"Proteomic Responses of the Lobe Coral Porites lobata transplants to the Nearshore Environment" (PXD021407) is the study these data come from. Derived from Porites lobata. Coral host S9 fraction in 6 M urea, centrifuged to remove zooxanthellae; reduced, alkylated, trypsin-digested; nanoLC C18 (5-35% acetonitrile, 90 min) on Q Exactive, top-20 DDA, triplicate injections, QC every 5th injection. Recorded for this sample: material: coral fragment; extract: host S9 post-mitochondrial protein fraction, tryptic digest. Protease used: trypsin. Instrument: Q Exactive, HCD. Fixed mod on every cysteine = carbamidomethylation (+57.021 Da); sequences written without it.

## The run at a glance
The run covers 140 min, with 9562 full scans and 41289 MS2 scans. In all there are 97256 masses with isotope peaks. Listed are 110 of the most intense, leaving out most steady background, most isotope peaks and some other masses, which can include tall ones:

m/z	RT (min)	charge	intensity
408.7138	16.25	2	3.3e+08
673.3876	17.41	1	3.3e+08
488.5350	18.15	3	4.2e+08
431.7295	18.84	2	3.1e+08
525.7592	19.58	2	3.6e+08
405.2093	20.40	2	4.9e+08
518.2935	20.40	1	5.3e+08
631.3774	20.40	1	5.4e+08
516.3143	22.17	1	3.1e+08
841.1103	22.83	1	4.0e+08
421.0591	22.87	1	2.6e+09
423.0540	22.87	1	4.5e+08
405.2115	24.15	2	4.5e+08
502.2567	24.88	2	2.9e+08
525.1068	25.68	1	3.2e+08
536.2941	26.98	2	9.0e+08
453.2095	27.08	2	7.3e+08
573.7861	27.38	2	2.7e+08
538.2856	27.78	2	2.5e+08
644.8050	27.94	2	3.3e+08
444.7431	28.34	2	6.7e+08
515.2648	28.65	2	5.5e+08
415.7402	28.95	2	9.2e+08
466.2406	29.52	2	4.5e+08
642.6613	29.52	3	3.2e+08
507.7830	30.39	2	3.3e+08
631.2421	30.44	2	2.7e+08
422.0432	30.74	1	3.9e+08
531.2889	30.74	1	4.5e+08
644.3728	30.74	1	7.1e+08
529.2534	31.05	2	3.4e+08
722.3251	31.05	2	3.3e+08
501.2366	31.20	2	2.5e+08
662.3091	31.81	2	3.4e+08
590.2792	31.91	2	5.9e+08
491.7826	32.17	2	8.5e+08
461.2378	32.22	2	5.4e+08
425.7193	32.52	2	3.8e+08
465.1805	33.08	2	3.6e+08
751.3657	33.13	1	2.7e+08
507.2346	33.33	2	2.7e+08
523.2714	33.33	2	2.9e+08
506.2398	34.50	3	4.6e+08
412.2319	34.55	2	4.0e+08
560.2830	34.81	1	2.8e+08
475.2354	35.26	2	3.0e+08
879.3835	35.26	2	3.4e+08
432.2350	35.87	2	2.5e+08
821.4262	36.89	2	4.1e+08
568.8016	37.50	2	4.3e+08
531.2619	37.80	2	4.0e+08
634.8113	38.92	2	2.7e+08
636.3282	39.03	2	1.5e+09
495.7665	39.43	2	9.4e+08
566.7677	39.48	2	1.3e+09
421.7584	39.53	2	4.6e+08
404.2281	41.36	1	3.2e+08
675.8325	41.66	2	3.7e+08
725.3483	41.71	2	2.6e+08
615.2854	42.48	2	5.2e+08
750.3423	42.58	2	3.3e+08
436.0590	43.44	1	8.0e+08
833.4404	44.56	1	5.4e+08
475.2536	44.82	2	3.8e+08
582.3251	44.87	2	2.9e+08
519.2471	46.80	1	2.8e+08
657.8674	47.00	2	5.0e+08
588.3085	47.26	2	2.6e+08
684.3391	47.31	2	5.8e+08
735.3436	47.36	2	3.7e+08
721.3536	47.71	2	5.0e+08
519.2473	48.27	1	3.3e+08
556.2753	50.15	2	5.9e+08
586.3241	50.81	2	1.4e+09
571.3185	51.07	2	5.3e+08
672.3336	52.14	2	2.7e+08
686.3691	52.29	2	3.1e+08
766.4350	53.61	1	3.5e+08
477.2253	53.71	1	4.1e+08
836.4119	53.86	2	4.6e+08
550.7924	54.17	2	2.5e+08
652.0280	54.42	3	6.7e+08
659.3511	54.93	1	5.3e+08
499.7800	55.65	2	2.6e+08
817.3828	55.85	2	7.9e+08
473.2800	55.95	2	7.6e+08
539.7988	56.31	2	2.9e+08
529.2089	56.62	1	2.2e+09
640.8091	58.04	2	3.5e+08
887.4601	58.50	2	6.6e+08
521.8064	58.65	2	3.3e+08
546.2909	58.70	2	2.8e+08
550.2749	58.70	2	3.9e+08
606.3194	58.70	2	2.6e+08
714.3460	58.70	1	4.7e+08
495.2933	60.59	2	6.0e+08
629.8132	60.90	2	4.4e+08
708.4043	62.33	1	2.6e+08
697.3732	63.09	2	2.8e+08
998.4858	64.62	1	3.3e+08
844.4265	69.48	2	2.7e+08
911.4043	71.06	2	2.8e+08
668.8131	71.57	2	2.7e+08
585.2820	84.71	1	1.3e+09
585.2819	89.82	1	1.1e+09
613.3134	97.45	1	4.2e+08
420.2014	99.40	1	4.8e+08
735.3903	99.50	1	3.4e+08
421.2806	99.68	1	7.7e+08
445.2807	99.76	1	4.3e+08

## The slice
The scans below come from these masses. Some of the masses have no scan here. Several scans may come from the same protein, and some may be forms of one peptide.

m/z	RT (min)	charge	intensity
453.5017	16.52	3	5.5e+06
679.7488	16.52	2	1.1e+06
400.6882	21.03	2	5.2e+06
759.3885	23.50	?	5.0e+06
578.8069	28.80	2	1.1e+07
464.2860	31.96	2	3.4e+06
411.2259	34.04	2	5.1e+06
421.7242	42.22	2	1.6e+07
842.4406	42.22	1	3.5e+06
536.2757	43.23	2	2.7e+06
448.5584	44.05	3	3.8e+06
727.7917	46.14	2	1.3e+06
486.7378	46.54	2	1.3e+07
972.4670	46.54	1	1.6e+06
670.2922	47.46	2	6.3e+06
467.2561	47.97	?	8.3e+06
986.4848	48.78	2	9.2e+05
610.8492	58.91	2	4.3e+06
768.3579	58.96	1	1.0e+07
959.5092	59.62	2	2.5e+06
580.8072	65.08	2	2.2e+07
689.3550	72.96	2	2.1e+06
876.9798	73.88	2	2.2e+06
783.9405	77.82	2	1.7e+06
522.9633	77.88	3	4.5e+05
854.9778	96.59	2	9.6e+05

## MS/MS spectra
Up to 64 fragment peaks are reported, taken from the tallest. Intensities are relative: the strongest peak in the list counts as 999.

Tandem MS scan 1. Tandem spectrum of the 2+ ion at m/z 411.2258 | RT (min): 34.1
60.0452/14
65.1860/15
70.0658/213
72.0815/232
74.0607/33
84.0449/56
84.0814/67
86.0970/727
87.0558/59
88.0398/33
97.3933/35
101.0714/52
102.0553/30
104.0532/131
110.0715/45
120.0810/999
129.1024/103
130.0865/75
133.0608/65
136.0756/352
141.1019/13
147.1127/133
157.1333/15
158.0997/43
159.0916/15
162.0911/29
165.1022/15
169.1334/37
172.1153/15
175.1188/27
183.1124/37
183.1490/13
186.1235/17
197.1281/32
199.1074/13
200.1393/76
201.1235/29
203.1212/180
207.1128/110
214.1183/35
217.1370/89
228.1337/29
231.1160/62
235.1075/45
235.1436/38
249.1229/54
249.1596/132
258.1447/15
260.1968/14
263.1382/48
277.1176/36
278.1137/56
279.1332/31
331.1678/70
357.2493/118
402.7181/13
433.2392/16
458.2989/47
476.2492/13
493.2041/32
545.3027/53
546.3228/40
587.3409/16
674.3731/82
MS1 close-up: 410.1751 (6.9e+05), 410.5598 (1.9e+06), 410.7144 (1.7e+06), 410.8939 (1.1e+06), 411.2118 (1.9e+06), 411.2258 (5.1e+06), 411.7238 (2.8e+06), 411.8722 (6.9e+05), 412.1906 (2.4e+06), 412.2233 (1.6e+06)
Peak annotations: 147.1127 = y1, 260.1968 = y2, 357.2493 = y3, 458.2989 = y4, 587.3409 = y5, 674.3731 = y6, 235.1075 = b2, 129.1024 = y1-H2O, 130.0865 = y1-NH3, 207.1128 = a2, 199.1074 = TP internal, 60.0452 = immonium S, 70.0658 = immonium P, 74.0607 = immonium T, 84.0449 = immonium E-H2O, 84.0814 = immonium K-NH3, 86.0970 = immonium L/I, 102.0553 = immonium E, 120.0810 = immonium F
Peptide matches:
1) FSETPLK | fairly confident, 90%

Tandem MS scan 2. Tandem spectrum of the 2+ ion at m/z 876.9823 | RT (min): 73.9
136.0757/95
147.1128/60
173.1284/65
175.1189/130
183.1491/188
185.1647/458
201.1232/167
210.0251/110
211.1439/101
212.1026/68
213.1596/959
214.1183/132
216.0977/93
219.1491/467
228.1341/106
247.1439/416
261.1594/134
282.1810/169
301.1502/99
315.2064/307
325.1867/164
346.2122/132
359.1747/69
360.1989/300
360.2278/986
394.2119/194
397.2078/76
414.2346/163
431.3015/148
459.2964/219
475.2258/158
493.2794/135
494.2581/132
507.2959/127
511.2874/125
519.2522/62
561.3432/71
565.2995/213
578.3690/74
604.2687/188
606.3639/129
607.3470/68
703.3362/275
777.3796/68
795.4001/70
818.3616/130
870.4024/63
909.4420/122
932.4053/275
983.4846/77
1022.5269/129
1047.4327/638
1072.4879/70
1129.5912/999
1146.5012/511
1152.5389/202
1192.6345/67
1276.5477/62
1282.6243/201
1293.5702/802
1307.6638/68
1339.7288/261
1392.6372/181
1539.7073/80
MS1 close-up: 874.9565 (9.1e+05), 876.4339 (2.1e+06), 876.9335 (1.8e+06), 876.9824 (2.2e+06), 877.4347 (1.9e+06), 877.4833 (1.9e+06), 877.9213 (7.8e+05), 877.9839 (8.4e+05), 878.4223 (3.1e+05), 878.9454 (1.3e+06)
Peak annotations: 147.1128 = y1, 1129.5912 = y10, 565.2995 = y10 2+, 1339.7288 = y12, 201.1232 = b2, 414.2346 = b4, 511.2874 = b5, 282.1810 = b3-H2O, 397.2078 = b4-NH3, 493.2794 = b5-H2O, 494.2581 = b5-NH3, 606.3639 = b6-H2O, 607.3470 = b6-NH3, 173.1284 = a2, 301.1502 = SVN internal, 325.1867 = NPI internal, 359.1747 = NMI internal
Peptide matches:
1) LSVNPIPGIEEVNMIK | fairly confident, 90%
Apparently also in the isolation window: VLFVFVDNDVEDNAR, 2+, precursor 876.43. Ions: 175.1189 = y1, 213.1596 = b2, 360.1989 = y3, 360.2278 = b3, 459.2964 = b4, 475.2258 = y4, 604.2687 = y5, 703.3362 = y6, 818.3616 = y7, 932.4053 = y8, 1047.4327 = y9, 1146.5012 = y10, 1293.5702 = y11, 1392.6372 = y12, 1539.7073 = y13

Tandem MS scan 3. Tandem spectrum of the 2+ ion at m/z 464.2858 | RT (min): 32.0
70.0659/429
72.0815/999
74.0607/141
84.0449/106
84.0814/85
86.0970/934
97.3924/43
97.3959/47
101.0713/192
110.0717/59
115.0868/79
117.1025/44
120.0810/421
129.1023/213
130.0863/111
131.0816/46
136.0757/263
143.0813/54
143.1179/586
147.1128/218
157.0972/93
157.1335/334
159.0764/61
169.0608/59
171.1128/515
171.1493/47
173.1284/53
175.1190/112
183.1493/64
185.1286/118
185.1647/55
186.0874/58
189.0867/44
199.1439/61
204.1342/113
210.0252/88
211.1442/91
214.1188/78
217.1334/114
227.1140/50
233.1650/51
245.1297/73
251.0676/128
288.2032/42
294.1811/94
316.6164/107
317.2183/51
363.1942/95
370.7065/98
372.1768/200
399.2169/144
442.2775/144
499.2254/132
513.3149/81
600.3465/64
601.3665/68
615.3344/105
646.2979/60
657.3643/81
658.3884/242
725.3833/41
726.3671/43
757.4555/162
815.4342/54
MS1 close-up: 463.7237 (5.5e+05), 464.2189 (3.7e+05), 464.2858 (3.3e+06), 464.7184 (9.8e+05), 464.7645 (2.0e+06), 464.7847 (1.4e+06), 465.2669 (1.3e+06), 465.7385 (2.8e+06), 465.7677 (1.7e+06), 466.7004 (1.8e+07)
Peak annotations: 147.1128 = y1, 317.2183 = y3, 601.3665 = y6, 658.3884 = y7, 757.4555 = y8, 171.1128 = b2, 129.1023 = y1-H2O, 130.0863 = y1-NH3, 143.1179 = a2, 214.1188 = VGG internal, 72.0815 = immonium V, 84.0449 = immonium Q-NH3, 84.0814 = immonium K-NH3, 101.0713 = immonium Q
Peptide matches:
1) AVVGGVQVAK | fairly confident, 85%

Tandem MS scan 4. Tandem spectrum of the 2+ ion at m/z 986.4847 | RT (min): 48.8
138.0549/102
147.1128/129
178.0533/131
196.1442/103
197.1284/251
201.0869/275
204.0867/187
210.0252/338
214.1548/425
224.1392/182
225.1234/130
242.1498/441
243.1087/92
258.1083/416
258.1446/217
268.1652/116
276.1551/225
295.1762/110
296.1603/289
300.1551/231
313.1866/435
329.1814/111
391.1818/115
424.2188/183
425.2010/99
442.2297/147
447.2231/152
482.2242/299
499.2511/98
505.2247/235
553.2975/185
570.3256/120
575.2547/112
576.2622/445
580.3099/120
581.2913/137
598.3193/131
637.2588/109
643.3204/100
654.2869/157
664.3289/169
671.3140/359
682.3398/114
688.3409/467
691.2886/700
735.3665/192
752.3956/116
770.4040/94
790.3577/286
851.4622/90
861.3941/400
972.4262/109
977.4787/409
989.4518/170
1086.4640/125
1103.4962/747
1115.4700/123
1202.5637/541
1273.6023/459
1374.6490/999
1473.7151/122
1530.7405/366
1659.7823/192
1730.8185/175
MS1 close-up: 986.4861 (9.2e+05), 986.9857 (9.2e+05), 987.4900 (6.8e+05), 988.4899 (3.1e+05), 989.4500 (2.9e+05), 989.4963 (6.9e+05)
Peak annotations: 147.1128 = y1, 276.1551 = y2, 391.1818 = y3, 505.2247 = y4, 576.2622 = y5, 691.2886 = y6, 790.3577 = y7, 861.3941 = y8, 989.4518 = y9, 1103.4962 = y10, 1202.5637 = y11, 1273.6023 = y12, 1374.6490 = y13, 1473.7151 = y14, 1530.7405 = y15, 1659.7823 = y16, 1730.8185 = y17, 242.1498 = b2, 313.1866 = b3, 442.2297 = b4, 499.2511 = b5, 598.3193 = b6, 770.4040 = b8, 258.1446 = y2-H2O, 972.4262 = y9-NH3, 1086.4640 = y10-NH3, 224.1392 = b2-H2O, 225.1234 = b2-NH3, 295.1762 = b3-H2O, 296.1603 = b3-NH3, 424.2188 = b4-H2O, 425.2010 = b4-NH3, 482.2242 = b5-NH3, 580.3099 = b6-H2O, 581.2913 = b6-NH3, 682.3398 = b7-NH3, 752.3956 = b8-H2O, 851.4622 = b9-H2O, 214.1548 = a2, 570.3256 = a6, 977.4787 = parent-H2O 2+, 201.0869 = AE internal, 243.1087 = NQ internal, 258.1083 = AEG internal, 329.1814 = GVTA internal
Peptide matches:
1) QLAEGVTAVNQAVDANDEK | confident, 99%

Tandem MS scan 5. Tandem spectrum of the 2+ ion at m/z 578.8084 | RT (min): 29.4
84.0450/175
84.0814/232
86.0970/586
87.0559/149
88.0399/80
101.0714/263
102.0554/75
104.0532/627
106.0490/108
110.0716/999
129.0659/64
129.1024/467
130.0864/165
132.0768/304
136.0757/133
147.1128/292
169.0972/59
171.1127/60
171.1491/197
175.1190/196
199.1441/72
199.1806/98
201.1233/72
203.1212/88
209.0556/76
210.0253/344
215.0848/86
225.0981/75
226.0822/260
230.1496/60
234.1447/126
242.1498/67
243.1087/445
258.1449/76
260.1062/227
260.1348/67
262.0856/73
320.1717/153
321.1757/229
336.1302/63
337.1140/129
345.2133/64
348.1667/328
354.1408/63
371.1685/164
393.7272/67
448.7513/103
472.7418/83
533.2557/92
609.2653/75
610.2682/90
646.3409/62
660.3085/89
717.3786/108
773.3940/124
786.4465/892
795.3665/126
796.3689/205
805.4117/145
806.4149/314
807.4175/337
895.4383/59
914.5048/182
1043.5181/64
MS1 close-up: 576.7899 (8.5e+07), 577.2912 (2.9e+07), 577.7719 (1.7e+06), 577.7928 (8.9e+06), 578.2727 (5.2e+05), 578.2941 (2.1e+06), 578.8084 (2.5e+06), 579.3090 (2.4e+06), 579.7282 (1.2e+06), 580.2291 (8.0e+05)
Peak annotations: 175.1190 = y1, 786.4465 = y7, 393.7272 = y7 2+, 914.5048 = y8, 243.1087 = b2, 371.1685 = b3, 448.7513 = y8-H2O 2+, 225.0981 = b2-H2O, 226.0822 = b2-NH3, 354.1408 = b3-NH3, 87.0559 = a1, 84.0450 = immonium Q-NH3, 86.0970 = immonium L/I, 101.0714 = immonium Q
Peptide matches:
1) NQQPNTSLVR | fairly confident, 90%

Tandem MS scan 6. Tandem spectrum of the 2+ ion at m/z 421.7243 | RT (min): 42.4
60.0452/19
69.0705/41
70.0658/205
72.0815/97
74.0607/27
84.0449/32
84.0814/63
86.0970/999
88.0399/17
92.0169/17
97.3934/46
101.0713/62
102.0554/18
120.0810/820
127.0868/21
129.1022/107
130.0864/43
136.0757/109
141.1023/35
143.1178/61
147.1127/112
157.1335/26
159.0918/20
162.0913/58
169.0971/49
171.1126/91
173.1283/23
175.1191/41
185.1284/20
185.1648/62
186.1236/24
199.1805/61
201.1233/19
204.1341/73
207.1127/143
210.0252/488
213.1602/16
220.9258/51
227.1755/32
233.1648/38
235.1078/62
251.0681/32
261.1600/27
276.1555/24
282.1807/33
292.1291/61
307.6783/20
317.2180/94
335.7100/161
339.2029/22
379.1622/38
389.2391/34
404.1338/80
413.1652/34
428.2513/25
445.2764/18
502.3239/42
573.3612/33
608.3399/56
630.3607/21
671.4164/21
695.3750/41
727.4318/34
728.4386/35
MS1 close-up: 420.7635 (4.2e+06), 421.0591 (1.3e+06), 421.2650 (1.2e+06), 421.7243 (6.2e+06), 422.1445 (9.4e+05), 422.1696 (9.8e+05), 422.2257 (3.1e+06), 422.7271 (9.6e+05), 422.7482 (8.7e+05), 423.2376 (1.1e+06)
Peak annotations: 147.1127 = y1, 204.1341 = y2, 317.2180 = y3, 445.2764 = y4, 608.3399 = y5, 695.3750 = y6, 235.1078 = b2, 129.1022 = y1-H2O, 130.0864 = y1-NH3, 186.1236 = y2-H2O, 428.2513 = y4-NH3, 207.1127 = a2, 143.1178 = IG-CO internal, 171.1126 = IG internal, 292.1291 = YQ internal, 379.1622 = SYQ internal, 60.0452 = immonium S, 84.0449 = immonium Q-NH3, 84.0814 = immonium K-NH3, 86.0970 = immonium L/I, 101.0713 = immonium Q, 120.0810 = immonium F, 136.0757 = immonium Y
Peptide matches:
1) FSYQIGK | fairly confident, 95%

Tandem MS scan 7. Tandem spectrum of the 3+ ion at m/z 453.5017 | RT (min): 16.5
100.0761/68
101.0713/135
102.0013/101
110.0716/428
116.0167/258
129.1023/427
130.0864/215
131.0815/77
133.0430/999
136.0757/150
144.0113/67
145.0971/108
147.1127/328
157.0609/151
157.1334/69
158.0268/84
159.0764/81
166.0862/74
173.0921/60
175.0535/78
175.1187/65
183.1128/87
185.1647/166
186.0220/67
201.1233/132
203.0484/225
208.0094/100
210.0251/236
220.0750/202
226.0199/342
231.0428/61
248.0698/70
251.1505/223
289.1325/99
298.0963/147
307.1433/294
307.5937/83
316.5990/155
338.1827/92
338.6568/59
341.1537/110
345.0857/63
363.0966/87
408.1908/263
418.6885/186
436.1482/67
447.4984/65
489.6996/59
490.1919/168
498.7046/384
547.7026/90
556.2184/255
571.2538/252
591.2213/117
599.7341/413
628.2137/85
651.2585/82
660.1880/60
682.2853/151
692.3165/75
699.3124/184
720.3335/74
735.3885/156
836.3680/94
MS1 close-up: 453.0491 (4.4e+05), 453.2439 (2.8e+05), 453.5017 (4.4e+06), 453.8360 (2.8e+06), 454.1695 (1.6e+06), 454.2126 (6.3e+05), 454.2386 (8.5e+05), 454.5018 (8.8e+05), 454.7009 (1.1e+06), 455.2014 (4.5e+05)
Peak annotations: 147.1127 = y1, 307.1433 = y2, 408.1908 = y3, 571.2538 = y4, 699.3124 = y5, 836.3680 = y6, 418.6885 = y6 2+, 498.7046 = y7 2+, 556.2184 = y8 2+, 599.7341 = y9 2+, 248.0698 = b2, 363.0966 = b3, 660.1880 = b5, 129.1023 = y1-H2O, 130.0864 = y1-NH3, 289.1325 = y2-H2O, 682.2853 = y5-NH3, 341.1537 = y5-H2O 2+, 489.6996 = y7-H2O 2+, 490.1919 = y7-NH3 2+, 547.7026 = y8-NH3 2+, 591.2213 = y9-NH3 2+, 345.0857 = b3-H2O, 133.0430 = a1, 220.0750 = a2, 447.4984 = parent-H2O 3+, 298.0963 = CH internal, 101.0713 = immonium Q, 110.0716 = immonium H, 136.0757 = immonium Y
Peptide matches:
1) CSDCHQYTCK | confident, 99%

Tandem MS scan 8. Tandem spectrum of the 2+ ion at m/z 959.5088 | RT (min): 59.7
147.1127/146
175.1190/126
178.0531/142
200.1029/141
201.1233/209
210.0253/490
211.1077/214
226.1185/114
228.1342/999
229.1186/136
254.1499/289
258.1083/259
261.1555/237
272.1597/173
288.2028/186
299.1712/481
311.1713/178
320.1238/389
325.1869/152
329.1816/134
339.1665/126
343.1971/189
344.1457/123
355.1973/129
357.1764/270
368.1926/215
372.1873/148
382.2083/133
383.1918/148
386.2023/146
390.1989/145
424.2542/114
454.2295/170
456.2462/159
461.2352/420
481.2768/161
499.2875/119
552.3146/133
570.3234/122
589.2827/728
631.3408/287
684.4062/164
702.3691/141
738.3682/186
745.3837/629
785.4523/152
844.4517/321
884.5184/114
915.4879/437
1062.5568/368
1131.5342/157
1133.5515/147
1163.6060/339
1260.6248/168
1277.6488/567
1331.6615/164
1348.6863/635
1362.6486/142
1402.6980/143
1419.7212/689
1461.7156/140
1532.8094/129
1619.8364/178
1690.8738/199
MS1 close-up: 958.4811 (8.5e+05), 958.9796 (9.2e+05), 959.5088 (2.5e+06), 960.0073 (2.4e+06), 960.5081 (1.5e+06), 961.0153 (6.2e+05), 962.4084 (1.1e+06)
Peak annotations: 147.1127 = y1, 261.1555 = y2, 390.1989 = y3, 461.2352 = y4, 631.3408 = y6, 745.3837 = y7, 844.4517 = y8, 915.4879 = y9, 1062.5568 = y10, 1163.6060 = y11, 1277.6488 = y12, 1348.6863 = y13, 1419.7212 = y14, 1532.8094 = y15, 1619.8364 = y16, 1690.8738 = y17, 228.1342 = b2, 299.1712 = b3, 386.2023 = b4, 499.2875 = b5, 570.3234 = b6, 372.1873 = y3-H2O, 1260.6248 = y12-NH3, 1331.6615 = y13-NH3, 1402.6980 = y14-NH3, 211.1077 = b2-NH3, 368.1926 = b4-H2O, 481.2768 = b5-H2O, 552.3146 = b6-H2O, 200.1029 = QA internal, 201.1233 = SL internal, 254.1499 = ASL-H2O internal, 272.1597 = ASL internal, 343.1971 = ASLA internal
Peptide matches:
1) VQASLAANTFAVNGLAENK | confident, 99%
Apparently also in the isolation window: EGAVVVDCGINVIPDETK, 2+, precursor 957.98. Ions: 258.1083 = b3, 357.1764 = b4, 456.2462 = b5, 589.2827 = y5, 702.3691 = y6

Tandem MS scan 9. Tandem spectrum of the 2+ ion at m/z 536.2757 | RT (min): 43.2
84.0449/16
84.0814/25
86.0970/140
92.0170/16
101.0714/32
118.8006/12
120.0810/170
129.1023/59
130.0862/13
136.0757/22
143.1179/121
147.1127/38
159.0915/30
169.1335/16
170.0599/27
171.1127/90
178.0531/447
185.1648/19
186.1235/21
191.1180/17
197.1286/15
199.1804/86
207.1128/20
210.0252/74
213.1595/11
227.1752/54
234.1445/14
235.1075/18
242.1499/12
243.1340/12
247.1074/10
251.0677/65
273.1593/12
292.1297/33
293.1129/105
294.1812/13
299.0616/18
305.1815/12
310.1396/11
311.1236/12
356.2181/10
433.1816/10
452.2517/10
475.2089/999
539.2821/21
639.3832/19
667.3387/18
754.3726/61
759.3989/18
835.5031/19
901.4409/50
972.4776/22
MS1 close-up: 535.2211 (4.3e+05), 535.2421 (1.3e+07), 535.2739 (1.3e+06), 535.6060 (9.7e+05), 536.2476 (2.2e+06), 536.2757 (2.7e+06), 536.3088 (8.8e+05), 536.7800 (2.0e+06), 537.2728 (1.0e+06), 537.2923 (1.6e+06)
Peak annotations: 147.1127 = y1, 234.1445 = y2, 305.1815 = y3, 452.2517 = y4, 539.2821 = y5, 667.3387 = y6, 754.3726 = y7, 901.4409 = y8, 972.4776 = y9, 171.1127 = b2, 129.1023 = y1-H2O, 130.0862 = y1-NH3, 143.1179 = a2, 84.0449 = immonium Q-NH3, 84.0814 = immonium K-NH3, 101.0714 = immonium Q, 120.0810 = immonium F
Peptide matches:
1) VAFSQSFASK | confident, 99%

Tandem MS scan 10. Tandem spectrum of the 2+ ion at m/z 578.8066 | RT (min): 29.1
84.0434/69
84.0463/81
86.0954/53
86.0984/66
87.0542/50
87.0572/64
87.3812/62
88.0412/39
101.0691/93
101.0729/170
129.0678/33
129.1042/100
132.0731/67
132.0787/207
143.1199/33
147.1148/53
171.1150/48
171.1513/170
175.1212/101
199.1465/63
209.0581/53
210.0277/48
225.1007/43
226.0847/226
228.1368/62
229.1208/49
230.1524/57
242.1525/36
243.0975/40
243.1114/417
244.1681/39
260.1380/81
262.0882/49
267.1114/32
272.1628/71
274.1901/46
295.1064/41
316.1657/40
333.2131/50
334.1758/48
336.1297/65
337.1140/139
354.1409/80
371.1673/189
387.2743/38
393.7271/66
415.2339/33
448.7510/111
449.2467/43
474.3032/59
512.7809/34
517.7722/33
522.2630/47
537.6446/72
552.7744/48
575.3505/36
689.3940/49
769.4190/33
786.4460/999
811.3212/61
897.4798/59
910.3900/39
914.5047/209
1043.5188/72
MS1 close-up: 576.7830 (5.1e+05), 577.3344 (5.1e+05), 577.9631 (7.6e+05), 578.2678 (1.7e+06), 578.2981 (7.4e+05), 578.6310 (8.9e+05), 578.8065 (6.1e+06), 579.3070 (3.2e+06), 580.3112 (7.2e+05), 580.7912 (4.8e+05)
The same precursor as scan 5 and at about the same time. Shared peaks include that scan's b2, b3, y1, y7, y7 2+ and y8.
Peak annotations: 175.1212 = y1, 274.1901 = y2, 387.2743 = y3, 474.3032 = y4, 575.3505 = y5, 689.3940 = y6, 786.4460 = y7, 393.7271 = y7 2+, 914.5047 = y8, 243.1114 = b2, 371.1673 = b3, 769.4190 = y7-NH3, 897.4798 = y8-NH3, 448.7510 = y8-H2O 2+, 449.2467 = y8-NH3 2+, 512.7809 = y9-H2O 2+, 225.1007 = b2-H2O, 226.0847 = b2-NH3, 354.1409 = b3-NH3, 87.0542 = a1, 84.0434 = immonium Q-NH3, 86.0954 = immonium L/I
Peptide matches:
1) NQQPNTSLVR | confident, 99%

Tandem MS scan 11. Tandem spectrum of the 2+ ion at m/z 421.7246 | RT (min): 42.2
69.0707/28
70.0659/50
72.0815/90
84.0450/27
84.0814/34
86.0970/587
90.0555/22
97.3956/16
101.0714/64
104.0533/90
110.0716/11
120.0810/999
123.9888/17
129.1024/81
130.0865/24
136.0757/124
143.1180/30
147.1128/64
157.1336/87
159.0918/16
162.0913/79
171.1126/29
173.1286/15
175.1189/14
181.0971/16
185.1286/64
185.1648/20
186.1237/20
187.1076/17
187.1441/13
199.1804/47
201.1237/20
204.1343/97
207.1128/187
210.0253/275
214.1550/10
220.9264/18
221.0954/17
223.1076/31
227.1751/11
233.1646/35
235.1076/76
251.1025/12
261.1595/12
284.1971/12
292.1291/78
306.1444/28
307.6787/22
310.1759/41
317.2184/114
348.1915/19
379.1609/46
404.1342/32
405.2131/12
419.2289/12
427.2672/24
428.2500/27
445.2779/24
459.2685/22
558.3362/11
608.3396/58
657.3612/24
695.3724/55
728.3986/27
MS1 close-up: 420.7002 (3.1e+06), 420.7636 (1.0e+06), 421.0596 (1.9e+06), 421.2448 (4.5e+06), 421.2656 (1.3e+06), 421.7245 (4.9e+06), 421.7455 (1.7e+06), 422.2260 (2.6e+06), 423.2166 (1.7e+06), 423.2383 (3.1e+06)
Same precursor as scan 6 and at about the same time. Recurring here: that scan's b2, y1, y2, y3, y4, y5 and y6.
Peak annotations: 147.1128 = y1, 204.1343 = y2, 317.2184 = y3, 445.2779 = y4, 608.3396 = y5, 695.3724 = y6, 348.1915 = y6 2+, 235.1076 = b2, 129.1024 = y1-H2O, 130.0865 = y1-NH3, 186.1237 = y2-H2O, 187.1076 = y2-NH3, 427.2672 = y4-H2O, 428.2500 = y4-NH3, 207.1128 = a2, 143.1180 = IG-CO internal, 171.1126 = IG internal, 223.1076 = SY-CO internal, 251.1025 = SY internal, 292.1291 = YQ internal, 379.1609 = SYQ internal, 405.2131 = YQI internal, 84.0450 = immonium Q-NH3, 84.0814 = immonium K-NH3, 86.0970 = immonium L/I, 101.0714 = immonium Q, 120.0810 = immonium F, 136.0757 = immonium Y
Peptide matches:
1) FSYQIGK | fairly confident, 95%

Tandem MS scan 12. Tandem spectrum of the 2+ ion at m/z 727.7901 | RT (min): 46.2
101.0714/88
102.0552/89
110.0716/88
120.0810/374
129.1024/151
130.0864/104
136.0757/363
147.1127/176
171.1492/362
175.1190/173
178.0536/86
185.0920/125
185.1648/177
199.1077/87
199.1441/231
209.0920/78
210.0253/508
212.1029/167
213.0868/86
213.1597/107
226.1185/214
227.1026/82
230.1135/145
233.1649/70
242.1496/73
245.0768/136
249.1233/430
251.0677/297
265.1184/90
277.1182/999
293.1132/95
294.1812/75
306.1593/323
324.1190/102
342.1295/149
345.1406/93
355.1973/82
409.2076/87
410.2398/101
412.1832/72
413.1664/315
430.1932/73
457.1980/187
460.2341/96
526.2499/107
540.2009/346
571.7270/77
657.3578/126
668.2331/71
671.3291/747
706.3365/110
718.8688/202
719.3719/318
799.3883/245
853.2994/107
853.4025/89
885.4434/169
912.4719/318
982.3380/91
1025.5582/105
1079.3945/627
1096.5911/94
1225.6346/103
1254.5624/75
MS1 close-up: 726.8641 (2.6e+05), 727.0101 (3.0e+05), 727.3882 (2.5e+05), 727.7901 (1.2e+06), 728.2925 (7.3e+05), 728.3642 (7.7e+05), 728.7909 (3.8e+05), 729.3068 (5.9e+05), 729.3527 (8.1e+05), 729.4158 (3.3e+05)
Peak annotations: 175.1190 = y1, 306.1593 = y2, 853.2994 = y7, 982.3380 = y8, 1079.3945 = y9, 540.2009 = y9 2+, 277.1182 = b2, 249.1233 = a2, 324.1190 = PED-H2O internal, 342.1295 = PED internal, 102.0552 = immonium E, 120.0810 = immonium F
Peptide matches:
1) FEVPEDDDSDMR | confident, 99%
Apparently also in the isolation window: QTEALLQPNPGMR, 2+, precursor 727.88. Ions: 230.1135 = b2, 430.1932 = b4, 460.2341 = y4, 671.3291 = y6, 799.3883 = y7, 912.4719 = y8, 1025.5582 = y9, 1096.5911 = y10, 1225.6346 = y11

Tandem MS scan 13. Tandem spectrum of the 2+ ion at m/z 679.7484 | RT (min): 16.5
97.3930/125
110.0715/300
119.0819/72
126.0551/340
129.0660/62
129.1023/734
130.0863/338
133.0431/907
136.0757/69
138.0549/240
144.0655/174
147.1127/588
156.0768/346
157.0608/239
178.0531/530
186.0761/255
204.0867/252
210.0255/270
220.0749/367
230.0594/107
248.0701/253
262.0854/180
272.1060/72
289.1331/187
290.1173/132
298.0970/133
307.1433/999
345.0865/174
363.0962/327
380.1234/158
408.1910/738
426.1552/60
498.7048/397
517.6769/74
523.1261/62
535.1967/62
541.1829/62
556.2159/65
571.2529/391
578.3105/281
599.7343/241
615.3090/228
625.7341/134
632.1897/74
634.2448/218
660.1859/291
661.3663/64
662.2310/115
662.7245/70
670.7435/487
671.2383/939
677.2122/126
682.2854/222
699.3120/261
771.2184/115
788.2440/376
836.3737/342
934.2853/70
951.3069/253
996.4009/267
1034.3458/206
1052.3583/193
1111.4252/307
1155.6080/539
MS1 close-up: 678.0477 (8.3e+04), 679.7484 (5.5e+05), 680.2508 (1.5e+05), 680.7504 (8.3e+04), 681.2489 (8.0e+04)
Same neutral mass as scan 7, in a different charge state and at about the same time. Recurring here: that scan's y2, y3, y4, y5, y6, y7 2+, y8 2+ and y9 2+.
Peak annotations: 147.1127 = y1, 307.1433 = y2, 408.1910 = y3, 571.2529 = y4, 699.3120 = y5, 836.3737 = y6, 996.4009 = y7, 498.7048 = y7 2+, 1111.4252 = y8, 556.2159 = y8 2+, 599.7343 = y9 2+, 248.0701 = b2, 363.0962 = b3, 523.1261 = b4, 660.1859 = b5, 788.2440 = b6, 951.3069 = b7, 1052.3583 = b8, 129.1023 = y1-H2O, 130.0863 = y1-NH3, 289.1331 = y2-H2O, 290.1173 = y2-NH3, 682.2854 = y5-NH3, 230.0594 = b2-H2O, 345.0865 = b3-H2O, 771.2184 = b6-NH3, 934.2853 = b7-NH3, 1034.3458 = b8-H2O, 517.6769 = b8-H2O 2+, 133.0431 = a1, 220.0749 = a2, 632.1897 = a5, 670.7435 = parent-H2O 2+, 671.2383 = parent-NH3 2+, 262.0854 = TC internal, 298.0970 = CH internal, 426.1552 = CHQ internal, 541.1829 = DCHQ internal, 110.0715 = immonium H, 136.0757 = immonium Y
Peptide matches:
1) CSDCHQYTCK | confident, 99%

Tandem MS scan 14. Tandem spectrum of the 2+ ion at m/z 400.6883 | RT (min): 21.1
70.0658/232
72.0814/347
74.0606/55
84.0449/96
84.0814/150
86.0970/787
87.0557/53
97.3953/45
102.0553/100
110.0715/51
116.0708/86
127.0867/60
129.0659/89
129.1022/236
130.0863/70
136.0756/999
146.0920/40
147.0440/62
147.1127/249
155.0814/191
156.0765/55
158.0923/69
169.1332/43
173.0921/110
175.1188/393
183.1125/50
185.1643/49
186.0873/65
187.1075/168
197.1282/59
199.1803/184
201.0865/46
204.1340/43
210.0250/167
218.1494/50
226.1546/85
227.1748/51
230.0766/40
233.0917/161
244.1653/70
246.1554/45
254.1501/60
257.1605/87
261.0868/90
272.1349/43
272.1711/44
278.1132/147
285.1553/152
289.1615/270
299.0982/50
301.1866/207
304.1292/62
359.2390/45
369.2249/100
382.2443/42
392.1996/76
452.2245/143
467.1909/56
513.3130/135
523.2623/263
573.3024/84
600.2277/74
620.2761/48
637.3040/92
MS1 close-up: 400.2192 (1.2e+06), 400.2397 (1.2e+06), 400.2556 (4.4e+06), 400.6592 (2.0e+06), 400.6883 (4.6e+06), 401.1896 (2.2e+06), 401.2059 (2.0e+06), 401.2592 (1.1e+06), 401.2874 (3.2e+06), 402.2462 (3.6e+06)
Peak annotations: 175.1188 = y1, 289.1615 = y3, 452.2245 = y4, 523.2623 = y5, 637.3040 = y6, 278.1132 = b2, 158.0923 = y1-NH3, 272.1349 = y3-NH3, 620.2761 = y6-NH3, 261.0868 = b2-NH3, 87.0557 = immonium N, 136.0756 = immonium Y
Peptide matches:
1) YNAYGGR | confident, 99%

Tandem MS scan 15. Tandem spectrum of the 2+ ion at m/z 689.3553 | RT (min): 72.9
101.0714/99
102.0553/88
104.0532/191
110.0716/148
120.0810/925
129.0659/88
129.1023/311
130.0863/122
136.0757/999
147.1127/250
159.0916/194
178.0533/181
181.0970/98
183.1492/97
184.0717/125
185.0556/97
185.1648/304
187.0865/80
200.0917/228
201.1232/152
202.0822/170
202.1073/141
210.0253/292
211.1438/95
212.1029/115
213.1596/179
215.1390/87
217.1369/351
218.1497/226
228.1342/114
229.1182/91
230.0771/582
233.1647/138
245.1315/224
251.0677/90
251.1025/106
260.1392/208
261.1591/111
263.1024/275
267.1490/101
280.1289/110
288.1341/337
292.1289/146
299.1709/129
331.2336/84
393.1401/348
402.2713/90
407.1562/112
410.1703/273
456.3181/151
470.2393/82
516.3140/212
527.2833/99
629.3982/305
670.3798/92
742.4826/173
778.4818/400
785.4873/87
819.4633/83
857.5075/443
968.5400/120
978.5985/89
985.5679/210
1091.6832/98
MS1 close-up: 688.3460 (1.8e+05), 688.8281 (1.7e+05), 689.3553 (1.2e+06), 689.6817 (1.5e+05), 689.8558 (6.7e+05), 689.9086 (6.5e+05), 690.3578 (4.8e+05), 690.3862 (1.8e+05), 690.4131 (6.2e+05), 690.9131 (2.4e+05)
Peak annotations: 147.1127 = y1, 218.1497 = y2, 331.2336 = y3, 402.2713 = y4, 516.3140 = y5, 629.3982 = y6, 742.4826 = y7, 857.5075 = y8, 985.5679 = y9, 230.0771 = b2, 393.1401 = b3, 129.1023 = y1-H2O, 130.0863 = y1-NH3, 201.1232 = y2-NH3, 968.5400 = y9-NH3, 202.0822 = a2, 299.1709 = INA internal, 407.1562 = DYQ internal, 101.0714 = immonium Q, 136.0757 = immonium Y
Peptide matches:
1) NDYQDIINAIAK | confident, 99%

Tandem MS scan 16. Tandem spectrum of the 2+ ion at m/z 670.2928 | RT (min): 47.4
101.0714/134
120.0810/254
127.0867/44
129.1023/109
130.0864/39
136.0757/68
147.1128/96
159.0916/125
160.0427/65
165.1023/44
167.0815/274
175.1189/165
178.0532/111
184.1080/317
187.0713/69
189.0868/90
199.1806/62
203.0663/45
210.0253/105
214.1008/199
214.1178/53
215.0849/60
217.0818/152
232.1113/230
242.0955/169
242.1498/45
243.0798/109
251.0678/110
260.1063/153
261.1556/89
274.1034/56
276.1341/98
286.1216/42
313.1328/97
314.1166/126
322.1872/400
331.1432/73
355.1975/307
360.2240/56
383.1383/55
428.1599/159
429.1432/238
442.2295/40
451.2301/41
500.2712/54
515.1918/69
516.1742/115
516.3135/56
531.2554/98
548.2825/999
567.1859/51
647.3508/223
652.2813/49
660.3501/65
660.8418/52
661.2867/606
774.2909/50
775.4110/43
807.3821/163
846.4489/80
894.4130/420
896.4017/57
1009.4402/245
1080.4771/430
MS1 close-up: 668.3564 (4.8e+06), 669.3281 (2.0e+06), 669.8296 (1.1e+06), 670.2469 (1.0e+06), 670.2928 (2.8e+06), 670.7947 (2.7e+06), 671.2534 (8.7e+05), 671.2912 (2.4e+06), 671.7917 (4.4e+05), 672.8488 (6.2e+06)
Peak annotations: 175.1189 = y1, 322.1872 = y2, 451.2301 = y3, 548.2825 = y4, 647.3508 = y5, 807.3821 = y6, 894.4130 = y7, 1009.4402 = y8, 1080.4771 = y9, 260.1063 = b2, 331.1432 = b3, 531.2554 = y4-NH3, 242.0955 = b2-H2O, 243.0798 = b2-NH3, 313.1328 = b3-H2O, 314.1166 = b3-NH3, 428.1599 = b4-H2O, 429.1432 = b4-NH3, 515.1918 = b5-H2O, 516.1742 = b5-NH3, 774.2909 = b7-H2O, 101.0714 = a1, 232.1113 = a2, 661.2867 = parent-H2O 2+, 187.0713 = AD internal, 203.0663 = DS internal, 274.1034 = ADS internal, 120.0810 = immonium F
Peptide matches:
1) QMADSCVPEFR | confident, 99%

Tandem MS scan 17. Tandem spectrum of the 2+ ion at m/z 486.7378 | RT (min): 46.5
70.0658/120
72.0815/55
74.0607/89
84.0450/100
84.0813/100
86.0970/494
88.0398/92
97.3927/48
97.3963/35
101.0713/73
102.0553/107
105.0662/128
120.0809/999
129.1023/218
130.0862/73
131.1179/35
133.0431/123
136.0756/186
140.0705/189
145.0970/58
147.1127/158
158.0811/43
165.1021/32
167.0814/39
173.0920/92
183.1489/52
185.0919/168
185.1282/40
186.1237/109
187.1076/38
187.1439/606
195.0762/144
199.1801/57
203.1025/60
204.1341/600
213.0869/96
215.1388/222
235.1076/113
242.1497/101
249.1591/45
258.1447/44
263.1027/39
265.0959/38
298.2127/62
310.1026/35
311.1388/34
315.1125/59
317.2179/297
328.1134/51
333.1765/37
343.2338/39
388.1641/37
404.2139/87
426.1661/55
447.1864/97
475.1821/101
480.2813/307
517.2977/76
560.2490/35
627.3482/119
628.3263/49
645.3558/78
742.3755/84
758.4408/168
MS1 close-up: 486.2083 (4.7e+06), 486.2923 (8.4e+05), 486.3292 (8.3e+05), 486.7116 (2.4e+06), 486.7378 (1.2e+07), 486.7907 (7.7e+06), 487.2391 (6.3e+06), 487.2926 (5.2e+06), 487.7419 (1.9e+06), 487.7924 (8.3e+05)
Peak annotations: 147.1127 = y1, 204.1341 = y2, 317.2179 = y3, 480.2813 = y4, 627.3482 = y5, 742.3755 = y6, 129.1023 = y1-H2O, 130.0862 = y1-NH3, 186.1237 = y2-H2O, 187.1076 = y2-NH3, 213.0869 = b2-H2O, 328.1134 = b3-H2O, 475.1821 = b4-H2O, 102.0553 = a1, 203.1025 = a2, 235.1076 = DF-CO internal, 263.1027 = DF internal, 311.1388 = FY internal, 426.1661 = DFY internal, 74.0607 = immonium T, 84.0450 = immonium E-H2O, 84.0813 = immonium K-NH3, 86.0970 = immonium L/I, 88.0398 = immonium D, 120.0809 = immonium F, 136.0756 = immonium Y
Peptide matches:
1) ETDFYLGK | confident, 99%

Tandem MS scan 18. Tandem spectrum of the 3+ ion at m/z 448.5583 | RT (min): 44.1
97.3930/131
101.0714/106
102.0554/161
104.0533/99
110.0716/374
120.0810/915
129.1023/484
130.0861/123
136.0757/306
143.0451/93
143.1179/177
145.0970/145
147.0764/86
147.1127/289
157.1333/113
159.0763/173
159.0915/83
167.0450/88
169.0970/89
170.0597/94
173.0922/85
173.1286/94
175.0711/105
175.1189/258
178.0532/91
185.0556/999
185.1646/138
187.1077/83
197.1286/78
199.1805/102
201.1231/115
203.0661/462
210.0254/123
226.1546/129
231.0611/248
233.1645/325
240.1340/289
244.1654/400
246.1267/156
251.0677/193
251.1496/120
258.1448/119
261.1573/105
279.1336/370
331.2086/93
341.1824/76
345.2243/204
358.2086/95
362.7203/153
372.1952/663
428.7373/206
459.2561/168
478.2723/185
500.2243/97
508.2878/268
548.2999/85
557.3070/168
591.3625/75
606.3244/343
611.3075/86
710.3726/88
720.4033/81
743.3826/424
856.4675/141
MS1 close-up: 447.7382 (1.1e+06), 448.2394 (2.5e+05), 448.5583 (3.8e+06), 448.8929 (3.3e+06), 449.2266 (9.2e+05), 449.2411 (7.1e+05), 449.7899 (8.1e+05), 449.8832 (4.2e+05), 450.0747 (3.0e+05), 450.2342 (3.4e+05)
Peak annotations: 147.1127 = y1, 244.1654 = y2, 358.2086 = y3, 459.2561 = y4, 606.3244 = y5, 743.3826 = y6, 372.1952 = y6 2+, 856.4675 = y7, 428.7373 = y7 2+, 478.2723 = y8 2+, 557.3070 = y10 2+, 231.0611 = b2, 129.1023 = y1-H2O, 130.0861 = y1-NH3, 226.1546 = y2-H2O, 341.1824 = y3-NH3, 548.2999 = y10-H2O 2+, 203.0661 = a2, 159.0763 = GT internal, 173.1286 = TV-CO internal, 201.1231 = TV internal, 240.1340 = GTV-H2O internal, 251.1496 = IH internal, 258.1448 = GTV internal, 500.2243 = HFTN internal, 110.0716 = immonium H, 120.0810 = immonium F
Peptide matches:
1) DDGTVIHFTNPK | confident, 98%

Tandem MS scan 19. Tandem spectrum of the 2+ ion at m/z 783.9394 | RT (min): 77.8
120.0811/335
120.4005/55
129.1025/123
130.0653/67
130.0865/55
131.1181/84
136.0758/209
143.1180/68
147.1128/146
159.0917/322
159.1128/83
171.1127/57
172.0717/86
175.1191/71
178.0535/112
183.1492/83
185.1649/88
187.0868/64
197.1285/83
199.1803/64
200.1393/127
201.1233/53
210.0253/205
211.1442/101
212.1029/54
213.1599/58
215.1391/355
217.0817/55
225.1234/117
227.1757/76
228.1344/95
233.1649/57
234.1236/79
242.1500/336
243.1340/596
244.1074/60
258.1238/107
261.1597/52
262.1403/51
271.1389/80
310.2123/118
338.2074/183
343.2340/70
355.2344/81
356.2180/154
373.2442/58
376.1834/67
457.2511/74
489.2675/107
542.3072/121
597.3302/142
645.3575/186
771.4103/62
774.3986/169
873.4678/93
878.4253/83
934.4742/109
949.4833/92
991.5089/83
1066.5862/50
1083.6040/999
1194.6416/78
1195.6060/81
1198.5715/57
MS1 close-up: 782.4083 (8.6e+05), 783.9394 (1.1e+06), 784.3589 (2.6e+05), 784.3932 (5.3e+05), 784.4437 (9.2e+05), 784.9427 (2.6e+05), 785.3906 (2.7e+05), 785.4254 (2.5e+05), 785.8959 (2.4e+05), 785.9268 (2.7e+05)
Peak annotations: 147.1128 = y1, 262.1403 = y2, 376.1834 = y3, 489.2675 = y4, 645.3575 = y6, 774.3986 = y7, 873.4678 = y8, 1083.6040 = y10, 542.3072 = y10 2+, 243.1340 = b2, 356.2180 = b3, 129.1025 = y1-H2O, 130.0865 = y1-NH3, 1066.5862 = y10-NH3, 1194.6416 = y11-NH3, 597.3302 = y11-H2O 2+, 225.1234 = b2-H2O, 338.2074 = b3-H2O, 215.1391 = a2, 183.1492 = PL-CO internal, 185.1649 = LV-CO internal, 199.1803 = LL-CO internal, 200.1393 = LN-CO internal, 211.1442 = PL internal, 213.1599 = LV internal, 227.1757 = LL internal, 228.1344 = LN internal, 242.1500 = LQ internal, 310.2123 = PLV internal, 355.2344 = LLQ internal
Peptide matches:
1) ELLQPLVEGVLNDK | confident, 99%

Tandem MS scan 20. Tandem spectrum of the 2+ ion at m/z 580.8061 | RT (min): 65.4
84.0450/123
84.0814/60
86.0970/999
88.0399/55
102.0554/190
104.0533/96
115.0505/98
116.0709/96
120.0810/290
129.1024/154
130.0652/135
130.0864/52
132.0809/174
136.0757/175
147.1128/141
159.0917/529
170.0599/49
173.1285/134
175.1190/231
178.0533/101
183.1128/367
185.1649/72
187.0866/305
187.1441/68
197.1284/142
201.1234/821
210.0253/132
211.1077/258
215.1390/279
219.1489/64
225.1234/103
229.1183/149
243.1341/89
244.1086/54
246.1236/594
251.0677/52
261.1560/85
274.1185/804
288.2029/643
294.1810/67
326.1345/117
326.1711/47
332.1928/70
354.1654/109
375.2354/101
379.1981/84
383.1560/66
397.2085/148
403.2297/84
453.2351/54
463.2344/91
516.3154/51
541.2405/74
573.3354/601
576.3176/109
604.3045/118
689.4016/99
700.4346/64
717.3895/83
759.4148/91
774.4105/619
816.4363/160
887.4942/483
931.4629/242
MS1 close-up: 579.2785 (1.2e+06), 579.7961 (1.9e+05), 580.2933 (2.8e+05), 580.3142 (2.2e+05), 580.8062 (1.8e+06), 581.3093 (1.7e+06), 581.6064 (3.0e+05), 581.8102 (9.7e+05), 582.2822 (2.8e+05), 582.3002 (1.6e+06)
Peak annotations: 175.1190 = y1, 375.2354 = y3, 604.3045 = y5, 717.3895 = y6, 774.4105 = y7, 887.4942 = y8, 274.1185 = b2, 379.1981 = y7-NH3 2+, 246.1236 = a2, 86.0970 = immonium L/I, 88.0399 = immonium D, 159.0917 = immonium W
Peptide matches:
1) SWLGLNDISR | confident, 99%
Apparently also in the isolation window: EVDGWGLDLR, 2+, precursor 580.29. Ions: 229.1183 = b2, 288.2029 = y2, 403.2297 = y3, 516.3154 = y4, 573.3354 = y5, 759.4148 = y6, 816.4363 = y7, 931.4629 = y8

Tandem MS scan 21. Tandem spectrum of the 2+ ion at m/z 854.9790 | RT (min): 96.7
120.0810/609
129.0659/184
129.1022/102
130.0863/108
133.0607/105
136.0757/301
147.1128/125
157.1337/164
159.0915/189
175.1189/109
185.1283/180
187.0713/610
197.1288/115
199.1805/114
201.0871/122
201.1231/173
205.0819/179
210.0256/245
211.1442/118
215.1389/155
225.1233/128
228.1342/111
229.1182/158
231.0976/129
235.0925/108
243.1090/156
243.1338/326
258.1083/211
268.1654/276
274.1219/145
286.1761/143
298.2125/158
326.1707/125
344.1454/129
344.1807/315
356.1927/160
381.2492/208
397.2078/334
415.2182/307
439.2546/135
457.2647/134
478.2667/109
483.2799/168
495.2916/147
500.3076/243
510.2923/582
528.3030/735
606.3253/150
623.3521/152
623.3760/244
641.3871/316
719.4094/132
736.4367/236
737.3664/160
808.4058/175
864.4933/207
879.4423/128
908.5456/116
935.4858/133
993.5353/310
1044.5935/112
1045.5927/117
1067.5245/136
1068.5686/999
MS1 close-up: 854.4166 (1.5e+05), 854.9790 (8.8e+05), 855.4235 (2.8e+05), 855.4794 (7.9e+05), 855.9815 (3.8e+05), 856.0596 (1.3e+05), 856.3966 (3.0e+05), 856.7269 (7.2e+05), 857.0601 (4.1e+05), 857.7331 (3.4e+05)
Peak annotations: 205.0819 = y2, 1068.5686 = y11, 185.1283 = b2, 286.1761 = b3, 415.2182 = b4, 528.3030 = b5, 641.3871 = b6, 908.5456 = b9, 187.0713 = y2-H2O, 258.1083 = y3-H2O, 268.1654 = b3-H2O, 397.2078 = b4-H2O, 510.2923 = b5-H2O, 623.3760 = b6-H2O, 157.1337 = a2, 500.3076 = a5, 326.1707 = LTE-H2O internal, 344.1807 = LTE internal, 356.1927 = LNQ internal, 381.2492 = LLPG internal, 457.2647 = LTEL internal, 495.2916 = PGILN internal, 623.3521 = PGILNQ internal
Peptide matches:
1) ALTELLPGILNQLGAEG | fairly confident, 90%

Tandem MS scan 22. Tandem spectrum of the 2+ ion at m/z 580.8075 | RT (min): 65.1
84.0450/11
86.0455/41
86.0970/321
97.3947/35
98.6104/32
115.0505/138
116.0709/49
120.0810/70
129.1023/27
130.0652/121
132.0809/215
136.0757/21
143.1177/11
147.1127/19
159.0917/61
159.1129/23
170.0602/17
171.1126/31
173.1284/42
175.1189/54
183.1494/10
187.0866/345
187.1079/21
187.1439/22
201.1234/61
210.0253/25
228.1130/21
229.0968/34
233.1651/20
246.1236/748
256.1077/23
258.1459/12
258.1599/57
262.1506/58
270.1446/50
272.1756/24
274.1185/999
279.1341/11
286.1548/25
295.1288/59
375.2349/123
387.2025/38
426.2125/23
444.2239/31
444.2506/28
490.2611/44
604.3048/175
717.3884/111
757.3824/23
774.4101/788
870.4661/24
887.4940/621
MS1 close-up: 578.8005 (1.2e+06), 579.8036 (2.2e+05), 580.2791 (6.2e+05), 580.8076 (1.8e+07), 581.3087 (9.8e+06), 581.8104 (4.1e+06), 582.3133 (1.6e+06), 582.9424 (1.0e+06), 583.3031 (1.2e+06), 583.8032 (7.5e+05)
Same precursor as scan 20 and at about the same time. Shared peaks include scan 20's b2, y1, y3, y5, y6, y7 and y8.
Peak annotations: 175.1189 = y1, 262.1506 = y2, 375.2349 = y3, 490.2611 = y4, 604.3048 = y5, 717.3884 = y6, 774.4101 = y7, 887.4940 = y8, 444.2506 = y8 2+, 274.1185 = b2, 387.2025 = b3, 444.2239 = b4, 757.3824 = y7-NH3, 870.4661 = y8-NH3, 256.1077 = b2-H2O, 426.2125 = b4-H2O, 246.1236 = a2, 143.1177 = LG-CO internal, 171.1126 = LG internal, 173.1284 = IS-CO internal, 201.1234 = IS internal, 86.0970 = immonium L/I, 159.0917 = immonium W
Peptide matches:
1) SWLGLNDISR | confident, 99%

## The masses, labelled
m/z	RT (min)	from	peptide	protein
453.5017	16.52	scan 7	CSDCHQYTCK	Uncharacterized protein (A0ABN8QNS8)
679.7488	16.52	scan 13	CSDCHQYTCK	Uncharacterized protein (A0ABN8QNS8)
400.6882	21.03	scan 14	YNAYGGR	Uncharacterized protein (A0ABN8QNS8)
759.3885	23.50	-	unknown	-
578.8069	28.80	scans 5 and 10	NQQPNTSLVR	Large ribosomal subunit protein eL33 (A0ABN8QFV6)
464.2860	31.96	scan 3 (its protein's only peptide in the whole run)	AVVGGVQVAK	Brain protein I3 (A0ABN8NLN0) (rests on one peptide)
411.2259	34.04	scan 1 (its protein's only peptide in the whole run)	FSETPLK	DUF1907 domain-containing protein (A0ABN8NT75) (rests on one peptide)
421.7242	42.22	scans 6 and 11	FSYQIGK	Uncharacterized protein (A0ABN8QNS8)
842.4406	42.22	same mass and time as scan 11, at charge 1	FSYQIGK	Uncharacterized protein (A0ABN8QNS8)
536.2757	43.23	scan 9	VAFSQSFASK	Uncharacterized protein (A0ABN8QNS8)
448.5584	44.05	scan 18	DDGTVIHFTNPK	Transcription factor BTF3 (A0ABN8MV21)
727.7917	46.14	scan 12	FEVPEDDDSDMR	Ras GTPase-activating-like protein IQGAP1 (A0ABN8QJB1)
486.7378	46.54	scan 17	ETDFYLGK	Large ribosomal subunit protein eL33 (A0ABN8QFV6)
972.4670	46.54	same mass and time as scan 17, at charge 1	ETDFYLGK	Large ribosomal subunit protein eL33 (A0ABN8QFV6)
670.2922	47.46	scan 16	QMADSCVPEFR	Uncharacterized protein (A0ABN8QNS8)
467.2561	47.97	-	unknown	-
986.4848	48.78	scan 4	QLAEGVTAVNQAVDANDEK	Ras GTPase-activating-like protein IQGAP1 (A0ABN8QJB1)
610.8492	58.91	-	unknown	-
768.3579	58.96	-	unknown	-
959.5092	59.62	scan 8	VQASLAANTFAVNGLAENK	Transcription factor BTF3 (A0ABN8MV21)
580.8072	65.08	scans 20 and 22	SWLGLNDISR	Uncharacterized protein (A0ABN8QNS8)
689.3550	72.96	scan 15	NDYQDIINAIAK	Ras GTPase-activating-like protein IQGAP1 (A0ABN8QJB1)
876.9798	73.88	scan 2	LSVNPIPGIEEVNMIK	Transcription factor BTF3 (A0ABN8MV21)
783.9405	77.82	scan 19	ELLQPLVEGVLNDK	Ras GTPase-activating-like protein IQGAP1 (A0ABN8QJB1)
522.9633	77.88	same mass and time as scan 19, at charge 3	ELLQPLVEGVLNDK	Ras GTPase-activating-like protein IQGAP1 (A0ABN8QJB1)
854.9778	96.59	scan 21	ALTELLPGILNQLGAEG	Transcription factor BTF3 (A0ABN8MV21)

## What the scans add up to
- Scans 2, 8, 18 and 21: 4 peptides of Transcription factor BTF3 (PLOB_00031098, A0ABN8MV21). These scans cover residues 46-109 of its 158 residues.
- Scans 4, 12, 15 and 19: 4 peptides of Ras GTPase-activating-like protein IQGAP1 (PLOB_00007176, A0ABN8QJB1). These scans cover residues 635-653, 1077-1090, 1377-1388 and 1485-1496 of its 1665 residues.
- Scans 5, 10 and 17: 2 peptides of Large ribosomal subunit protein eL33 (PLOB_00006102, A0ABN8QFV6). These scans cover residues 18-27 and 36-43 of its 103 residues.
- Scans 6, 7, 9, 11, 13, 14, 16, 20 and 22: 6 peptides of Uncharacterized protein (PLOB_00007573, A0ABN8QNS8). These scans cover residues 173-183, 256-262, 385-394, 571-577, 979-988 and 1035-1044 of its 1235 residues.